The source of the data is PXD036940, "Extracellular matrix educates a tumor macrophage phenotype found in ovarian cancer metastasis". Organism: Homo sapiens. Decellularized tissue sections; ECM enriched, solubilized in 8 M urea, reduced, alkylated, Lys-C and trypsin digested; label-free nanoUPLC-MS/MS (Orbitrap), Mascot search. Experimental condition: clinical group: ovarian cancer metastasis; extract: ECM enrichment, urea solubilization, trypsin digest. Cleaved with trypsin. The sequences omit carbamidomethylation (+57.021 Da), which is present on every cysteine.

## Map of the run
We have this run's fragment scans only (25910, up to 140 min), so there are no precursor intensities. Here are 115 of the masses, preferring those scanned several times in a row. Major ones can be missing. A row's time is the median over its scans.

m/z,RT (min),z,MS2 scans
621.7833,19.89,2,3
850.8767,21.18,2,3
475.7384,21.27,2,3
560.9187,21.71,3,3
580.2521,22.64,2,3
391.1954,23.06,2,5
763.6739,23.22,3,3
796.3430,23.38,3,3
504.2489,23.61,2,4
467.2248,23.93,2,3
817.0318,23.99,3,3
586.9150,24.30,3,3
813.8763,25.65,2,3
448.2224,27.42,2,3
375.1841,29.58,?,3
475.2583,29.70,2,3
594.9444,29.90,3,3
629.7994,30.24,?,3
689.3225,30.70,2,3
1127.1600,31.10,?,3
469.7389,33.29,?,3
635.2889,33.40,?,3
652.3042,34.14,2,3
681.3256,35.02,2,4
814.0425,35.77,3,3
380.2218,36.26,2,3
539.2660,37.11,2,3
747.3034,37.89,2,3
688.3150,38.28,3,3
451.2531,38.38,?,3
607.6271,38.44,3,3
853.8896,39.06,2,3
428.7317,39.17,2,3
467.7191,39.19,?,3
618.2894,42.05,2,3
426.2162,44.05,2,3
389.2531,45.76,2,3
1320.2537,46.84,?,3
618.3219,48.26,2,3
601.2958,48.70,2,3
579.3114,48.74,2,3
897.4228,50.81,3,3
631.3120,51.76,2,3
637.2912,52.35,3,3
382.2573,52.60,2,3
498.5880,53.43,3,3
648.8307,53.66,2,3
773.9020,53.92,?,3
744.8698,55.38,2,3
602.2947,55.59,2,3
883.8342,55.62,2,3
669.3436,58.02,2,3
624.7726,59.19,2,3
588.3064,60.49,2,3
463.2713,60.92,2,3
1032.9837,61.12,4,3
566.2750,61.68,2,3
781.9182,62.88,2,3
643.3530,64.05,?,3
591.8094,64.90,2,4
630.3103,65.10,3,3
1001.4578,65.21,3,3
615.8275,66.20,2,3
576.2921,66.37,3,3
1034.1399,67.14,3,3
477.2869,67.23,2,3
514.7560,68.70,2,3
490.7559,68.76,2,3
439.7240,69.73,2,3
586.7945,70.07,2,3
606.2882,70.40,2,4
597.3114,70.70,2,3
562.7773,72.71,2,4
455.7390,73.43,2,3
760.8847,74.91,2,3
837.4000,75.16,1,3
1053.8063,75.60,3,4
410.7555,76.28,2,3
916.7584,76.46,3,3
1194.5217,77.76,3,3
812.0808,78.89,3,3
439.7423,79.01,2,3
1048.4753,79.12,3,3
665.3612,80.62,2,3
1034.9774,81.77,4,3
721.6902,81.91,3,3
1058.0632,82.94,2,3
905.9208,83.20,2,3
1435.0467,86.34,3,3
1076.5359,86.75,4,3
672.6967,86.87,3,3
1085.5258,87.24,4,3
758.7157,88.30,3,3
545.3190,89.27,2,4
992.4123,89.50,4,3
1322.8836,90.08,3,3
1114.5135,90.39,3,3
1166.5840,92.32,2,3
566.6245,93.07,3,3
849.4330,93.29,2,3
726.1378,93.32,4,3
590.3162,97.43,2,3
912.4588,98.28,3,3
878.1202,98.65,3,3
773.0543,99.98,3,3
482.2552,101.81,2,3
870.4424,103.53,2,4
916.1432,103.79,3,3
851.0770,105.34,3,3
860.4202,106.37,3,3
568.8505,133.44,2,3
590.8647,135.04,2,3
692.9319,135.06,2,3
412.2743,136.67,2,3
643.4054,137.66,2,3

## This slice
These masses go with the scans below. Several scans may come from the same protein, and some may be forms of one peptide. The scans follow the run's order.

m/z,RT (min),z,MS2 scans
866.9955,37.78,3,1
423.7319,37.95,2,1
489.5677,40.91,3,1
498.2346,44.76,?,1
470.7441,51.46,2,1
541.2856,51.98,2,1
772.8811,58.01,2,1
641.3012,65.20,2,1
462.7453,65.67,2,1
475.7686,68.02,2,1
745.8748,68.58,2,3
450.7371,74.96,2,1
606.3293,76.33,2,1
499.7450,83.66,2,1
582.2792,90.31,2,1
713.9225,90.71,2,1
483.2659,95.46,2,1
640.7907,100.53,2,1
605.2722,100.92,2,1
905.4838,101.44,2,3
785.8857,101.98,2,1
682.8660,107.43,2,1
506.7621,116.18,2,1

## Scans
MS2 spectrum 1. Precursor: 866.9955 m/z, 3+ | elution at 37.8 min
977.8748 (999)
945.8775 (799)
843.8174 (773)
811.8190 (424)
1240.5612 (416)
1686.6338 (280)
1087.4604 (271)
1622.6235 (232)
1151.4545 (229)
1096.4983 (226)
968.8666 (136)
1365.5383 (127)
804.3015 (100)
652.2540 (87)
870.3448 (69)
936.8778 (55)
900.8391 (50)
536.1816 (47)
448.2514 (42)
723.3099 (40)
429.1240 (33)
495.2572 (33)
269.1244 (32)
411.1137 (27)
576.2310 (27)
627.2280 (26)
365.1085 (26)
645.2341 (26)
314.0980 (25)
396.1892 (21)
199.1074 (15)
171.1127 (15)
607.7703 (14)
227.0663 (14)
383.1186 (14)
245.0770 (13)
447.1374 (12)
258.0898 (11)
Peptide candidates:
1. EDSDPTPGNPCYDGSHM(+15.99)CDTTAR: fairly high
Peak annotations: 171.1127 -> internal-PT-CO, 199.1074 -> internal-PT, 227.0663 -> b2-H2O, 245.0770 -> b2, 258.0898 -> internal-PC, 269.1244 -> internal-PGN, 314.0980 -> b3-H2O, 429.1240 -> b4-H2O, 447.1374 -> b4, 448.2514 -> y4, 536.1816 -> internal-PCYD, 576.2310 -> y10²⁺, 627.2280 -> b6-H2O, 645.2341 -> b6, 723.3099 -> y6, 811.8190 -> y14-CH4SO²⁺, 843.8174 -> y14²⁺, 870.3448 -> y7, 900.8391 -> y15²⁺, 945.8775 -> y17-CH4SO²⁺, 968.8666 -> y17-H2O²⁺, 977.8748 -> y17²⁺, 1087.4604 -> y10-CH4SO, 1151.4545 -> y10, 1622.6235 -> y14-CH4SO, 1686.6338 -> y14

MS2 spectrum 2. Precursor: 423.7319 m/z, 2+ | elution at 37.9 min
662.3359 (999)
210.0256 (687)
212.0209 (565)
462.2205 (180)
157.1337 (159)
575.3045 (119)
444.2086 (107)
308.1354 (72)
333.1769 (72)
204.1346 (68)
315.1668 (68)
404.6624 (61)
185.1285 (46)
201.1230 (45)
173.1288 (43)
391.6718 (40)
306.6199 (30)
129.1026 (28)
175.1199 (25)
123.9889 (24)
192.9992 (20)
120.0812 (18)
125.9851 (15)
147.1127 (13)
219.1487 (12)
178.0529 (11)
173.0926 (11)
Peptide candidates:
1. ALSIEEGK: high
Peak annotations: 129.1026 -> y1-H2O, 147.1127 -> y1, 157.1337 -> a2, 173.1288 -> internal-LS-CO, 185.1285 -> b2, 201.1230 -> internal-LS, 204.1346 -> y2, 315.1668 -> y3-H2O, 333.1769 -> y3, 444.2086 -> y4-H2O, 462.2205 -> y4, 575.3045 -> y5, 662.3359 -> y6

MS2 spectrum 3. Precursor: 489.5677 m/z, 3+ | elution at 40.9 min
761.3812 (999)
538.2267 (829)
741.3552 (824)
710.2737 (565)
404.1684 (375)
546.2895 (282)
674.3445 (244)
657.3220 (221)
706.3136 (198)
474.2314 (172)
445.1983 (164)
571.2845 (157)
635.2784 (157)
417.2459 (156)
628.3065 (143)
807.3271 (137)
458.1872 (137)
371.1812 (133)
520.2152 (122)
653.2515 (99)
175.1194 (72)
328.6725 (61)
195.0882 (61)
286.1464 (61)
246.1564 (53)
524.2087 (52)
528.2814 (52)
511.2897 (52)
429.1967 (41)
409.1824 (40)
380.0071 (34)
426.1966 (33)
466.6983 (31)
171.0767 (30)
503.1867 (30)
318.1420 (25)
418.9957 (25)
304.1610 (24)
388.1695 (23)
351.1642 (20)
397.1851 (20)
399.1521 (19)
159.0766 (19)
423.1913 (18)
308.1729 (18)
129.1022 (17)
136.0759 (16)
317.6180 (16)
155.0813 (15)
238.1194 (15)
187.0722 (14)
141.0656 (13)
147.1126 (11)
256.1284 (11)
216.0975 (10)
Peptide candidates:
1. GHLDDPASQEIER: high
Peak annotations: 141.0656 -> internal-AS-H2O, 159.0766 -> internal-AS, 175.1194 -> y1, 195.0882 -> b2, 216.0975 -> internal-SQ, 238.1194 -> internal-PAS-H2O, 256.1284 -> internal-PAS, 286.1464 -> y2-H2O, 304.1610 -> y2, 308.1729 -> b3, 318.1420 -> b6²⁺, 328.6725 -> y5-H2O²⁺, 388.1695 -> b8-H2O²⁺, 399.1521 -> internal-DDPA, 417.2459 -> y3, 520.2152 -> b5-H2O, 528.2814 -> y4-H2O, 538.2267 -> b5, 546.2895 -> y4, 635.2784 -> b6, 657.3220 -> y5-NH3, 674.3445 -> y5, 706.3136 -> b7, 761.3812 -> y6

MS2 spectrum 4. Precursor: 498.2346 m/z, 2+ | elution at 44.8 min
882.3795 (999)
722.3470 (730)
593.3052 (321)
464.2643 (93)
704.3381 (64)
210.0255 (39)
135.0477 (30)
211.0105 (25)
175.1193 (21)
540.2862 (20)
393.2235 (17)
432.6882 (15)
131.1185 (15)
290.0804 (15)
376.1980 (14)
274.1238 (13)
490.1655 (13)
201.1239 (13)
Peptide candidates:
1. ICEEAFAR: high
Peak annotations: 175.1193 -> y1, 274.1238 -> b2, 290.0804 -> internal-CE, 376.1980 -> y3-NH3, 393.2235 -> y3, 432.6882 -> y7-H2O²⁺, 464.2643 -> y4, 593.3052 -> y5, 704.3381 -> y6-H2O, 722.3470 -> y6, 882.3795 -> y7

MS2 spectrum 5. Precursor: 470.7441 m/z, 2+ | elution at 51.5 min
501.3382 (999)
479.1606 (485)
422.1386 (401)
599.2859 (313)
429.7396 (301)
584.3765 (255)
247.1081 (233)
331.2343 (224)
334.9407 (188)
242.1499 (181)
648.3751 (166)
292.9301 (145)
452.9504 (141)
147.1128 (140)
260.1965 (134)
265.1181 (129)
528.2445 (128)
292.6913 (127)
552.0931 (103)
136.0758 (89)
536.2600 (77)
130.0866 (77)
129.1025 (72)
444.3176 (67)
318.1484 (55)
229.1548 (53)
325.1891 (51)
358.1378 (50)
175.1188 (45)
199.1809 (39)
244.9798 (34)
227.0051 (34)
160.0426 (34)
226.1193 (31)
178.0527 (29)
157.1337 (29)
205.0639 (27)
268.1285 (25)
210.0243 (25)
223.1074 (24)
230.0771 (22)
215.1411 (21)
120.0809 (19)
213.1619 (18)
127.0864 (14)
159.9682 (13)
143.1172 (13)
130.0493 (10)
Peptide candidates:
1. EYM(+15.99)GLAIK: high
Peak annotations: 129.1025 -> y1-H2O, 130.0866 -> y1-NH3, 136.0758 -> imm Y, 147.1128 -> y1, 205.0639 -> internal-M(+15.99)G, 242.1499 -> internal-GLA, 260.1965 -> y2, 265.1181 -> a2, 318.1484 -> internal-M(+15.99)GL, 331.2343 -> y3, 422.1386 -> b3-H2O, 444.3176 -> y4, 479.1606 -> b4-H2O, 501.3382 -> y5, 584.3765 -> y6-CH4SO, 648.3751 -> y6

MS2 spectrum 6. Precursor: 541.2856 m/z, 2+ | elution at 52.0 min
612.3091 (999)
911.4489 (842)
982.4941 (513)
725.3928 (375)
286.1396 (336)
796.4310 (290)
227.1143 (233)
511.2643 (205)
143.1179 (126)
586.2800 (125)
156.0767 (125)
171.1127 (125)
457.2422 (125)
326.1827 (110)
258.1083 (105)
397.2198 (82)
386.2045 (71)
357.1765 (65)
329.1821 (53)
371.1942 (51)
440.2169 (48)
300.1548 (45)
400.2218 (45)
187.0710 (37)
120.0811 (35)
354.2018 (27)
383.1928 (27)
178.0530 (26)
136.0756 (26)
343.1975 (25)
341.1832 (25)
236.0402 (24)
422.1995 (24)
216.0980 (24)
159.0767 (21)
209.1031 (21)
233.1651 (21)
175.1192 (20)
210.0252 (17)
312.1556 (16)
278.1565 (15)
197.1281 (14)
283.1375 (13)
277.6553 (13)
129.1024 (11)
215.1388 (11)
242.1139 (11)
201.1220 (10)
Peptide candidates:
1. VADALTNAVAH: high
Peak annotations: 143.1179 -> a2, 156.0767 -> y1, 159.0767 -> internal-AD-CO, 171.1127 -> b2, 187.0710 -> internal-AD, 197.1281 -> internal-LT-H2O, 209.1031 -> y2-H2O, 215.1388 -> internal-LT, 216.0980 -> internal-TN, 227.1143 -> y2, 258.1083 -> internal-ADA, 286.1396 -> b3, 300.1548 -> internal-DAL, 326.1827 -> y3, 329.1821 -> a4, 357.1765 -> b4, 371.1942 -> internal-ADAL, 386.2045 -> internal-TNAV, 397.2198 -> y4, 400.2218 -> internal-ALTN, 511.2643 -> y5, 612.3091 -> y6, 725.3928 -> y7, 796.4310 -> y8, 982.4941 -> y10

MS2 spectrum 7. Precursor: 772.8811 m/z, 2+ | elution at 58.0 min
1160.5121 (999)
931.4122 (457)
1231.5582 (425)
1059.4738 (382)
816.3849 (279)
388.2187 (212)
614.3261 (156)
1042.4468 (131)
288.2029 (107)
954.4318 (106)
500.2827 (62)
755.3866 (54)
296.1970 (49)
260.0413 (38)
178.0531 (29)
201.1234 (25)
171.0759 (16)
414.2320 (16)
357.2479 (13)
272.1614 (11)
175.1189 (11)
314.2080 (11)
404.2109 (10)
Peptide candidates:
1. LSLATQDSDNPDLR: high
Peak annotations: 175.1189 -> y1, 201.1234 -> b2, 272.1614 -> internal-SLA, 288.2029 -> y2, 296.1970 -> b3-H2O, 314.2080 -> b3, 414.2320 -> internal-LATQ, 500.2827 -> y4, 614.3261 -> y5, 816.3849 -> y7, 931.4122 -> y8, 1042.4468 -> y9-NH3, 1059.4738 -> y9, 1160.5121 -> y10, 1231.5582 -> y11

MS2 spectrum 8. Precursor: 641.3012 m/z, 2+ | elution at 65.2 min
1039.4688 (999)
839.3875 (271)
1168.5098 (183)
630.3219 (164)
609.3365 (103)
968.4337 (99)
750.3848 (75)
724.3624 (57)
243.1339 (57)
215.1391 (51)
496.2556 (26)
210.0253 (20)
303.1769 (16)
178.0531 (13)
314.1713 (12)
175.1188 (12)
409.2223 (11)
Peptide candidates:
1. IEAEDDLSSFR: high
Peak annotations: 175.1188 -> y1, 215.1391 -> a2, 243.1339 -> b2, 314.1713 -> b3, 409.2223 -> y3, 496.2556 -> y4, 609.3365 -> y5, 724.3624 -> y6, 839.3875 -> y7, 968.4337 -> y8, 1039.4688 -> y9, 1168.5098 -> y10

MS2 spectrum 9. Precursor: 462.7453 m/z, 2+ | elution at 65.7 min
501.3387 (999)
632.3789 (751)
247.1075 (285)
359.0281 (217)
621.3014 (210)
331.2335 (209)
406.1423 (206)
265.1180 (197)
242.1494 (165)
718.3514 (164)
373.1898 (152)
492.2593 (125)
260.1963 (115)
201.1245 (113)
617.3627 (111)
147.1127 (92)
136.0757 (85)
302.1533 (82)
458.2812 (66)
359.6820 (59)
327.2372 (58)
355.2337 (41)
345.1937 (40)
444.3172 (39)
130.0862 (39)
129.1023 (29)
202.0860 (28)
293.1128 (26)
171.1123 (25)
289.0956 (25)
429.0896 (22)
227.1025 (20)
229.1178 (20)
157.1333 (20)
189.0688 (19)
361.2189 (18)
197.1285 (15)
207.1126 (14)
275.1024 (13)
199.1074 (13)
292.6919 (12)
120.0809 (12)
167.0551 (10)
Compared with scan 5, this peptide measures about 16.00 Da lighter. Recurring here: that scan's y1, y2, y3, y4 and y5. Moved by the same mass: scan 5's y6 to 632.3789.
Peptide candidates:
1. EYMGLAIK: high
Peak annotations: 129.1023 -> y1-H2O, 130.0862 -> y1-NH3, 136.0757 -> imm Y, 147.1127 -> y1, 171.1123 -> internal-GL, 189.0688 -> internal-MG, 242.1494 -> internal-GLA, 260.1963 -> y2, 265.1180 -> a2, 275.1024 -> b2-H2O, 293.1128 -> b2, 302.1533 -> internal-MGL, 331.2335 -> y3, 355.2337 -> internal-GLAI, 373.1898 -> internal-MGLA, 406.1423 -> b3-H2O, 444.3172 -> y4, 501.3387 -> y5, 632.3789 -> y6

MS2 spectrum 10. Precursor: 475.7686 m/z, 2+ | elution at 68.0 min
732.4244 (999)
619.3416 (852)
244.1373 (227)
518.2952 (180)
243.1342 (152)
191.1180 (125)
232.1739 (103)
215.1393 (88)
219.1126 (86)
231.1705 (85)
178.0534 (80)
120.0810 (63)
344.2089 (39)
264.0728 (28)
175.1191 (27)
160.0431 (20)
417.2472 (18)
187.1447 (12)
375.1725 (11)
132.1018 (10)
Peptide candidates:
1. AFLTTLER: high
Peak annotations: 120.0810 -> imm F, 175.1191 -> y1, 187.1447 -> internal-LT-CO, 191.1180 -> a2, 215.1393 -> internal-LT, 219.1126 -> b2, 243.1342 -> internal-LE, 417.2472 -> y3, 518.2952 -> y4, 619.3416 -> y5, 732.4244 -> y6

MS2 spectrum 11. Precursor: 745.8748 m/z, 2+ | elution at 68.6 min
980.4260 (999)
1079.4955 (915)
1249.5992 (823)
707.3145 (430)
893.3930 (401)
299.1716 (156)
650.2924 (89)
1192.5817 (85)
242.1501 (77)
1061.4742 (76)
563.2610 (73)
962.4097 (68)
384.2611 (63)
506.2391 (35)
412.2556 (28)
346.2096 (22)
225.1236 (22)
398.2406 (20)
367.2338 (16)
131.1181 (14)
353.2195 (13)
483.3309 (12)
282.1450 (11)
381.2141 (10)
Peptide candidates:
1. LQGIVSWGSGCAQK: high
Peak annotations: 225.1236 -> b2-NH3, 242.1501 -> b2, 282.1450 -> b3-NH3, 299.1716 -> b3, 346.2096 -> y3, 384.2611 -> a4, 398.2406 -> internal-QGIV, 412.2556 -> b4, 506.2391 -> y4, 563.2610 -> y5, 650.2924 -> y6, 707.3145 -> y7, 893.3930 -> y8, 962.4097 -> y9-H2O, 980.4260 -> y9, 1061.4742 -> y10-H2O, 1079.4955 -> y10, 1192.5817 -> y11, 1249.5992 -> y12

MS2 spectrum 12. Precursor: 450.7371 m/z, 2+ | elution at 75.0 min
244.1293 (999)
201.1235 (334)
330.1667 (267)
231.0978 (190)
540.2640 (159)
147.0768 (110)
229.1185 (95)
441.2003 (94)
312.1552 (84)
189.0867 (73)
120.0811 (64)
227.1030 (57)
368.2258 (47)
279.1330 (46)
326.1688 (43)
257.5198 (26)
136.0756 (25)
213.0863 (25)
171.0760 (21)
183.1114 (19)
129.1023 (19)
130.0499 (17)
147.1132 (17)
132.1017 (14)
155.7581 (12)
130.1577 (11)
Peptide candidates:
1. ETVVEVPQ: fairly high
Peak annotations: 130.0499 -> y1-NH3, 147.0768 -> y1, 183.1114 -> internal-TV-H2O, 201.1235 -> internal-TV, 213.0863 -> b2-H2O, 227.1030 -> y2-NH3, 229.1185 -> internal-VE, 231.0978 -> b2, 244.1293 -> y2, 312.1552 -> b3-H2O, 326.1688 -> y3-NH3, 330.1667 -> b3, 540.2640 -> b5-H2O

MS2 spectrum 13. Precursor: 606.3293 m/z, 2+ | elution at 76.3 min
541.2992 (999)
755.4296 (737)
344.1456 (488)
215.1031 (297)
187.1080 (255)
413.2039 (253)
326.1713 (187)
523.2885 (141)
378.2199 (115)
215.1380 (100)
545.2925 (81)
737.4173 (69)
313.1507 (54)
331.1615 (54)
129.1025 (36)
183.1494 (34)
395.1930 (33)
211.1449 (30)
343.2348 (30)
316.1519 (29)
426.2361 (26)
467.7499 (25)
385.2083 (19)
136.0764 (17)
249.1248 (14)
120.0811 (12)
Peptide candidates:
1. DVEIPLDSKPV: high
Peak annotations: 183.1494 -> internal-IP-CO, 187.1080 -> a2, 211.1449 -> internal-IP, 215.1031 -> b2, 215.1380 -> y2, 313.1507 -> internal-DSK-H2O, 316.1519 -> a3, 326.1713 -> internal-PLD, 331.1615 -> internal-DSK, 343.2348 -> y3, 344.1456 -> b3, 378.2199 -> y7²⁺, 413.2039 -> internal-PLDS, 541.2992 -> internal-PLDSK, 545.2925 -> y5, 737.4173 -> y7-H2O, 755.4296 -> y7

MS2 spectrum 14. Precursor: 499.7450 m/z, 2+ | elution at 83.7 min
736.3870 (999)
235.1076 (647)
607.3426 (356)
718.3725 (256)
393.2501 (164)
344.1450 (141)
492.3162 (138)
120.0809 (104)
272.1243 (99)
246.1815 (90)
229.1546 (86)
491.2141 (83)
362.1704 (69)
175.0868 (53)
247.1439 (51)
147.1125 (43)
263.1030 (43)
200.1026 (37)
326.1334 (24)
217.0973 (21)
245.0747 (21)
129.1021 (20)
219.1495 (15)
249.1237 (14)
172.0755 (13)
Peptide candidates:
1. DFEDVFVK: high
Peak annotations: 120.0809 -> imm F, 129.1021 -> y1-H2O, 147.1125 -> y1, 219.1495 -> internal-VF-CO, 229.1546 -> y2-NH3, 235.1076 -> a2, 245.0747 -> internal-ED, 246.1815 -> y2, 247.1439 -> internal-VF, 263.1030 -> b2, 326.1334 -> internal-EDV-H2O, 344.1450 -> internal-EDV, 362.1704 -> internal-DVF, 393.2501 -> y3, 491.2141 -> internal-FEDV, 492.3162 -> y4, 607.3426 -> y5, 718.3725 -> y6-H2O, 736.3870 -> y6

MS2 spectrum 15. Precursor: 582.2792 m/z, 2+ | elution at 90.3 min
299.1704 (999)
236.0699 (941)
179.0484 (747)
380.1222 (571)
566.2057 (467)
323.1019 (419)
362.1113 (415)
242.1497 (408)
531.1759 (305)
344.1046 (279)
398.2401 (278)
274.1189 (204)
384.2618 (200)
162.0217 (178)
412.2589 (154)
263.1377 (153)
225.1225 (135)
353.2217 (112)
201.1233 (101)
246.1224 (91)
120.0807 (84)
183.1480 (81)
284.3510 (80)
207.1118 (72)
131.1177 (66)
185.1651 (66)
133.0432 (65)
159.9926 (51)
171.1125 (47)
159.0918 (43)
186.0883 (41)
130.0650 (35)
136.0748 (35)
Compared with scan 11, this peptide measures about 327.19 Da lighter. The peaks in common include scan 11's b2, b3 and b4. Moved by the same mass: scan 11's y4 to 179.0484 (y1 here), y5 to 236.0699 (y2 here), y6 to 323.1019 (y3 here), y7 to 380.1222 (y4 here), y8 to 566.2057 (y5 here).
Peptide candidates:
1. LQGIVSWGSGC: high
Peak annotations: 133.0432 -> imm C(cam), 159.0918 -> imm W, 171.1125 -> internal-GI, 179.0484 -> y1, 186.0883 -> internal-QG, 225.1225 -> b2-NH3, 236.0699 -> y2, 242.1497 -> b2, 246.1224 -> internal-SW-CO, 274.1189 -> internal-SW, 299.1704 -> b3, 323.1019 -> y3, 362.1113 -> y4-H2O, 380.1222 -> y4, 384.2618 -> a4, 398.2401 -> internal-QGIV, 412.2589 -> b4, 566.2057 -> y5

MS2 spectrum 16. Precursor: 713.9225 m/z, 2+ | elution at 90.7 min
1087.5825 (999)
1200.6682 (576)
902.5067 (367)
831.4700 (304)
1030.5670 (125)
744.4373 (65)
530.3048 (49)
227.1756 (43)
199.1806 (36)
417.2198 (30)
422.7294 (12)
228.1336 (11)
Peptide candidates:
1. LLLGGAASTLLQNR: high
Peak annotations: 199.1806 -> a2, 227.1756 -> b2, 228.1336 -> internal-LGG, 417.2198 -> y3, 530.3048 -> y4, 744.4373 -> y6, 831.4700 -> y7, 902.5067 -> y8, 1030.5670 -> y10, 1087.5825 -> y11, 1200.6682 -> y12

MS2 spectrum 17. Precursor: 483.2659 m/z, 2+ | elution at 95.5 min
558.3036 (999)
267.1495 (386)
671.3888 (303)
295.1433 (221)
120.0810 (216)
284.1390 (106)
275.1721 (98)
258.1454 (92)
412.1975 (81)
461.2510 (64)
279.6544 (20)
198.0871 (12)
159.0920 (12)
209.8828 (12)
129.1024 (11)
Peptide candidates:
1. FFLPWQK: high
Peak annotations: 120.0810 -> imm F, 129.1024 -> y1-H2O, 159.0920 -> imm W, 258.1454 -> y2-NH3, 267.1495 -> a2, 275.1721 -> y2, 279.6544 -> y4²⁺, 284.1390 -> internal-PW, 295.1433 -> b2, 412.1975 -> internal-PWQ, 461.2510 -> y3, 558.3036 -> y4, 671.3888 -> y5

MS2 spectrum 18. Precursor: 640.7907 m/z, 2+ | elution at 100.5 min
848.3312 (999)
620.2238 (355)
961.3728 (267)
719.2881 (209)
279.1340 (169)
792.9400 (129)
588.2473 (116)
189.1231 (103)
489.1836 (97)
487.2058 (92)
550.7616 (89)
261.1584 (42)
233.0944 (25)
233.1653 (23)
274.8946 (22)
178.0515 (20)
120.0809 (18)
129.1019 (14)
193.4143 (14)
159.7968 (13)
Peptide candidates:
1. MTEEEVEMLVA: high
Peak annotations: 189.1231 -> y2, 233.0944 -> b2, 489.1836 -> internal-TEEE, 620.2238 -> b5, 719.2881 -> b6, 848.3312 -> b7

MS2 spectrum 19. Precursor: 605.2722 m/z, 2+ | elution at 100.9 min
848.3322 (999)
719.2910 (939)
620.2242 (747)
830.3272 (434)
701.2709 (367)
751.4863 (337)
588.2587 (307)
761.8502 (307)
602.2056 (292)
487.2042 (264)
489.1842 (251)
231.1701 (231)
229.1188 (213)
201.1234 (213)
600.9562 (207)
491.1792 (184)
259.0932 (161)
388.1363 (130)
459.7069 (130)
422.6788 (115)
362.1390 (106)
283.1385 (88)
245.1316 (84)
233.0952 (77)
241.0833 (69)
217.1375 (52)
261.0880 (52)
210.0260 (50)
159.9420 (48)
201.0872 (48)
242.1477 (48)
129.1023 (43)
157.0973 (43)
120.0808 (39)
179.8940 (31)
Relative to scan 18, this peptide measures about 71.04 Da lighter. The peaks in common include scan 18's b2, b5, b6 and b7.
Peptide candidates:
1. MTEEEVEMLV: high
Peak annotations: 201.1234 -> internal-EV-CO, 217.1375 -> internal-ML-CO, 229.1188 -> internal-EV, 231.1701 -> y2, 233.0952 -> b2, 241.0833 -> internal-EE-H2O, 245.1316 -> internal-ML, 259.0932 -> internal-EE, 261.0880 -> internal-EM, 362.1390 -> b3, 388.1363 -> internal-EEE, 487.2042 -> internal-EEEV, 489.1842 -> internal-TEEE, 491.1792 -> b4, 602.2056 -> b5-H2O, 620.2242 -> b5, 719.2910 -> b6, 830.3272 -> b7-H2O, 848.3322 -> b7

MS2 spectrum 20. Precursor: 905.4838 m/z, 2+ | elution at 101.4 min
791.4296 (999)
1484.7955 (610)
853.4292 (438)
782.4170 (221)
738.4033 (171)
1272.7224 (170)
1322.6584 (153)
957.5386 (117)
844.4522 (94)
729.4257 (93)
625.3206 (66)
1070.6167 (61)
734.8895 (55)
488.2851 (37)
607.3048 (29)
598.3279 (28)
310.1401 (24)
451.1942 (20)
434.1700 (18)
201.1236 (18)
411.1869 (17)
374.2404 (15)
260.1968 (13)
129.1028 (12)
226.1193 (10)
Peptide candidates:
1. DLPPDTTLLDLQNNKI: high
Peak annotations: 201.1236 -> a2, 260.1968 -> y2, 310.1401 -> internal-PPD, 374.2404 -> y3, 411.1869 -> internal-PPDT, 488.2851 -> y4, 625.3206 -> internal-PPDTTL, 729.4257 -> y6, 782.4170 -> y14-H2O²⁺, 791.4296 -> y14²⁺, 844.4522 -> y7, 853.4292 -> b8, 957.5386 -> y8, 1070.6167 -> y9, 1272.7224 -> y11, 1484.7955 -> y13

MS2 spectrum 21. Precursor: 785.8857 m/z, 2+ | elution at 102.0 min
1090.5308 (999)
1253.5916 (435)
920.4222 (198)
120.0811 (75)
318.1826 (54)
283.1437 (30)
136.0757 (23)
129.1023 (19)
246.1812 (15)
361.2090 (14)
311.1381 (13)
Peptide candidates:
1. LGFYGLDESDLDKV: fairly high
Peak annotations: 120.0811 -> imm F, 136.0757 -> imm Y, 246.1812 -> y2, 283.1437 -> internal-FY-CO, 311.1381 -> internal-FY, 318.1826 -> b3, 361.2090 -> y3, 920.4222 -> y8, 1090.5308 -> y10, 1253.5916 -> y11

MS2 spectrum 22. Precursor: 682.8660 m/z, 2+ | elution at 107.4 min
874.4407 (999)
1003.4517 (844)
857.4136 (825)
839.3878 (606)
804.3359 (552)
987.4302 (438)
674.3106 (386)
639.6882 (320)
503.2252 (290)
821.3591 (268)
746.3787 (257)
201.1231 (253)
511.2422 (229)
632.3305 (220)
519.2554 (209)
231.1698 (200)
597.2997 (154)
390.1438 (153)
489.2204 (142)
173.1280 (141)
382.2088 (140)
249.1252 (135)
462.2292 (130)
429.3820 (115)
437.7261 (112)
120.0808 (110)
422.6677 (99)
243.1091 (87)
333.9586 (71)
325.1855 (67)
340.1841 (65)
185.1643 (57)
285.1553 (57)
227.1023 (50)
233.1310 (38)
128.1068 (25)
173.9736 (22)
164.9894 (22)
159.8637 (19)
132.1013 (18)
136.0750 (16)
Peptide candidates:
1. VTFNGLNQM(+15.99)IVI: high
Peak annotations: 120.0808 -> imm F, 132.1013 -> y1, 173.1280 -> a2, 201.1231 -> b2, 231.1698 -> y2, 243.1091 -> internal-NQ, 285.1553 -> internal-NGL, 390.1438 -> internal-NQM(+15.99), 462.2292 -> b4, 503.2252 -> internal-LNQM(+15.99), 519.2554 -> b5, 632.3305 -> b6, 746.3787 -> b7, 857.4136 -> b8-NH3, 874.4407 -> b8, 1003.4517 -> b9-H2O

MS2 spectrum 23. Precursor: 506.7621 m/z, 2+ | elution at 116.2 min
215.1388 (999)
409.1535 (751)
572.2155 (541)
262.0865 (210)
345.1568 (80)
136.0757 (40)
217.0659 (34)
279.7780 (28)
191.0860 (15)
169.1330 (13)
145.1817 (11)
Peptide candidates:
1. M(+15.99)NFYILPV: high
Peak annotations: 136.0757 -> imm Y, 215.1388 -> y2, 262.0865 -> b2, 345.1568 -> b3-CH4SO, 409.1535 -> b3, 572.2155 -> b4

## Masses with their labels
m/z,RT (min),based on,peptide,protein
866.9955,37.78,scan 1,EDSDPTPGNPCYDGSHM(+15.99)CDTTAR,NID2
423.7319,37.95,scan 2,ALSIEEGK,LAMA4
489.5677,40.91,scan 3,GHLDDPASQEIER,ACO2
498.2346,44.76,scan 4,ICEEAFAR,OGDH
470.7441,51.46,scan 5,EYM(+15.99)GLAIK,LAMA4
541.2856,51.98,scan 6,VADALTNAVAH,HBA1 (or a close relative)
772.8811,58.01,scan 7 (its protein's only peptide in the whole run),LSLATQDSDNPDLR,AP2B1 (or a close relative) (rests on one peptide)
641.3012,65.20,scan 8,IEAEDDLSSFR,POSTN
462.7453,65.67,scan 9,EYMGLAIK,LAMA4
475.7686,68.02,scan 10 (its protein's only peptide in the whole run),AFLTTLER,HSD17B11 (rests on one peptide)
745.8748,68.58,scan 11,LQGIVSWGSGCAQK,"PRSS1 of Bos taurus, a contaminant"
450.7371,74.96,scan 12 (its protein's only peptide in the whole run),ETVVEVPQ,VCP (rests on one peptide)
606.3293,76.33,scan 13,DVEIPLDSKPV,LAMA4
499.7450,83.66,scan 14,DFEDVFVK,NDUFA9
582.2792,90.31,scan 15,LQGIVSWGSGC,"PRSS1 of Bos taurus, a contaminant"
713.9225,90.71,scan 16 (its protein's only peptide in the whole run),LLLGGAASTLLQNR,ILVBL (rests on one peptide)
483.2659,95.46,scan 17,FFLPWQK,GPD2
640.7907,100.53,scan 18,MTEEEVEMLVA,MYL6
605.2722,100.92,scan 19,MTEEEVEMLV,MYL6
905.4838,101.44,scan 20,DLPPDTTLLDLQNNKI,DCN
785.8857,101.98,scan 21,LGFYGLDESDLDKV,OGDH
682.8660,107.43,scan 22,VTFNGLNQM(+15.99)IVI,DCN
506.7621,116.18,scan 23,M(+15.99)NFYILPV,CPA3

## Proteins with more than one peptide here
- Scans 2, 5, 9 and 13: 3 peptides of Laminin subunit alpha-4 (LAMA4, Q16363). These scans cover residues 288-295, 893-900 and 914-924 of its 1823 residues.
- Scans 4 and 21: 2 peptides of 2-oxoglutarate dehydrogenase complex component E1 (OGDH, Q02218). These scans cover residues 172-185 and 565-572 of its 1023 residues.
- Scans 11 and 15: 2 peptides of Serine protease 1 (PRSS1, P00760, Bos taurus), a common contaminant. These scans cover residues 210-223 of its 246 residues.
- Scans 18 and 19: 2 peptides of Myosin light polypeptide 6 (MYL6, P60660). These scans cover residues 120-130 of its 151 residues.
- Scans 20 and 22: 2 peptides of Decorin (DCN, P07585). These scans cover residues 78-93 and 168-179 of its 359 residues.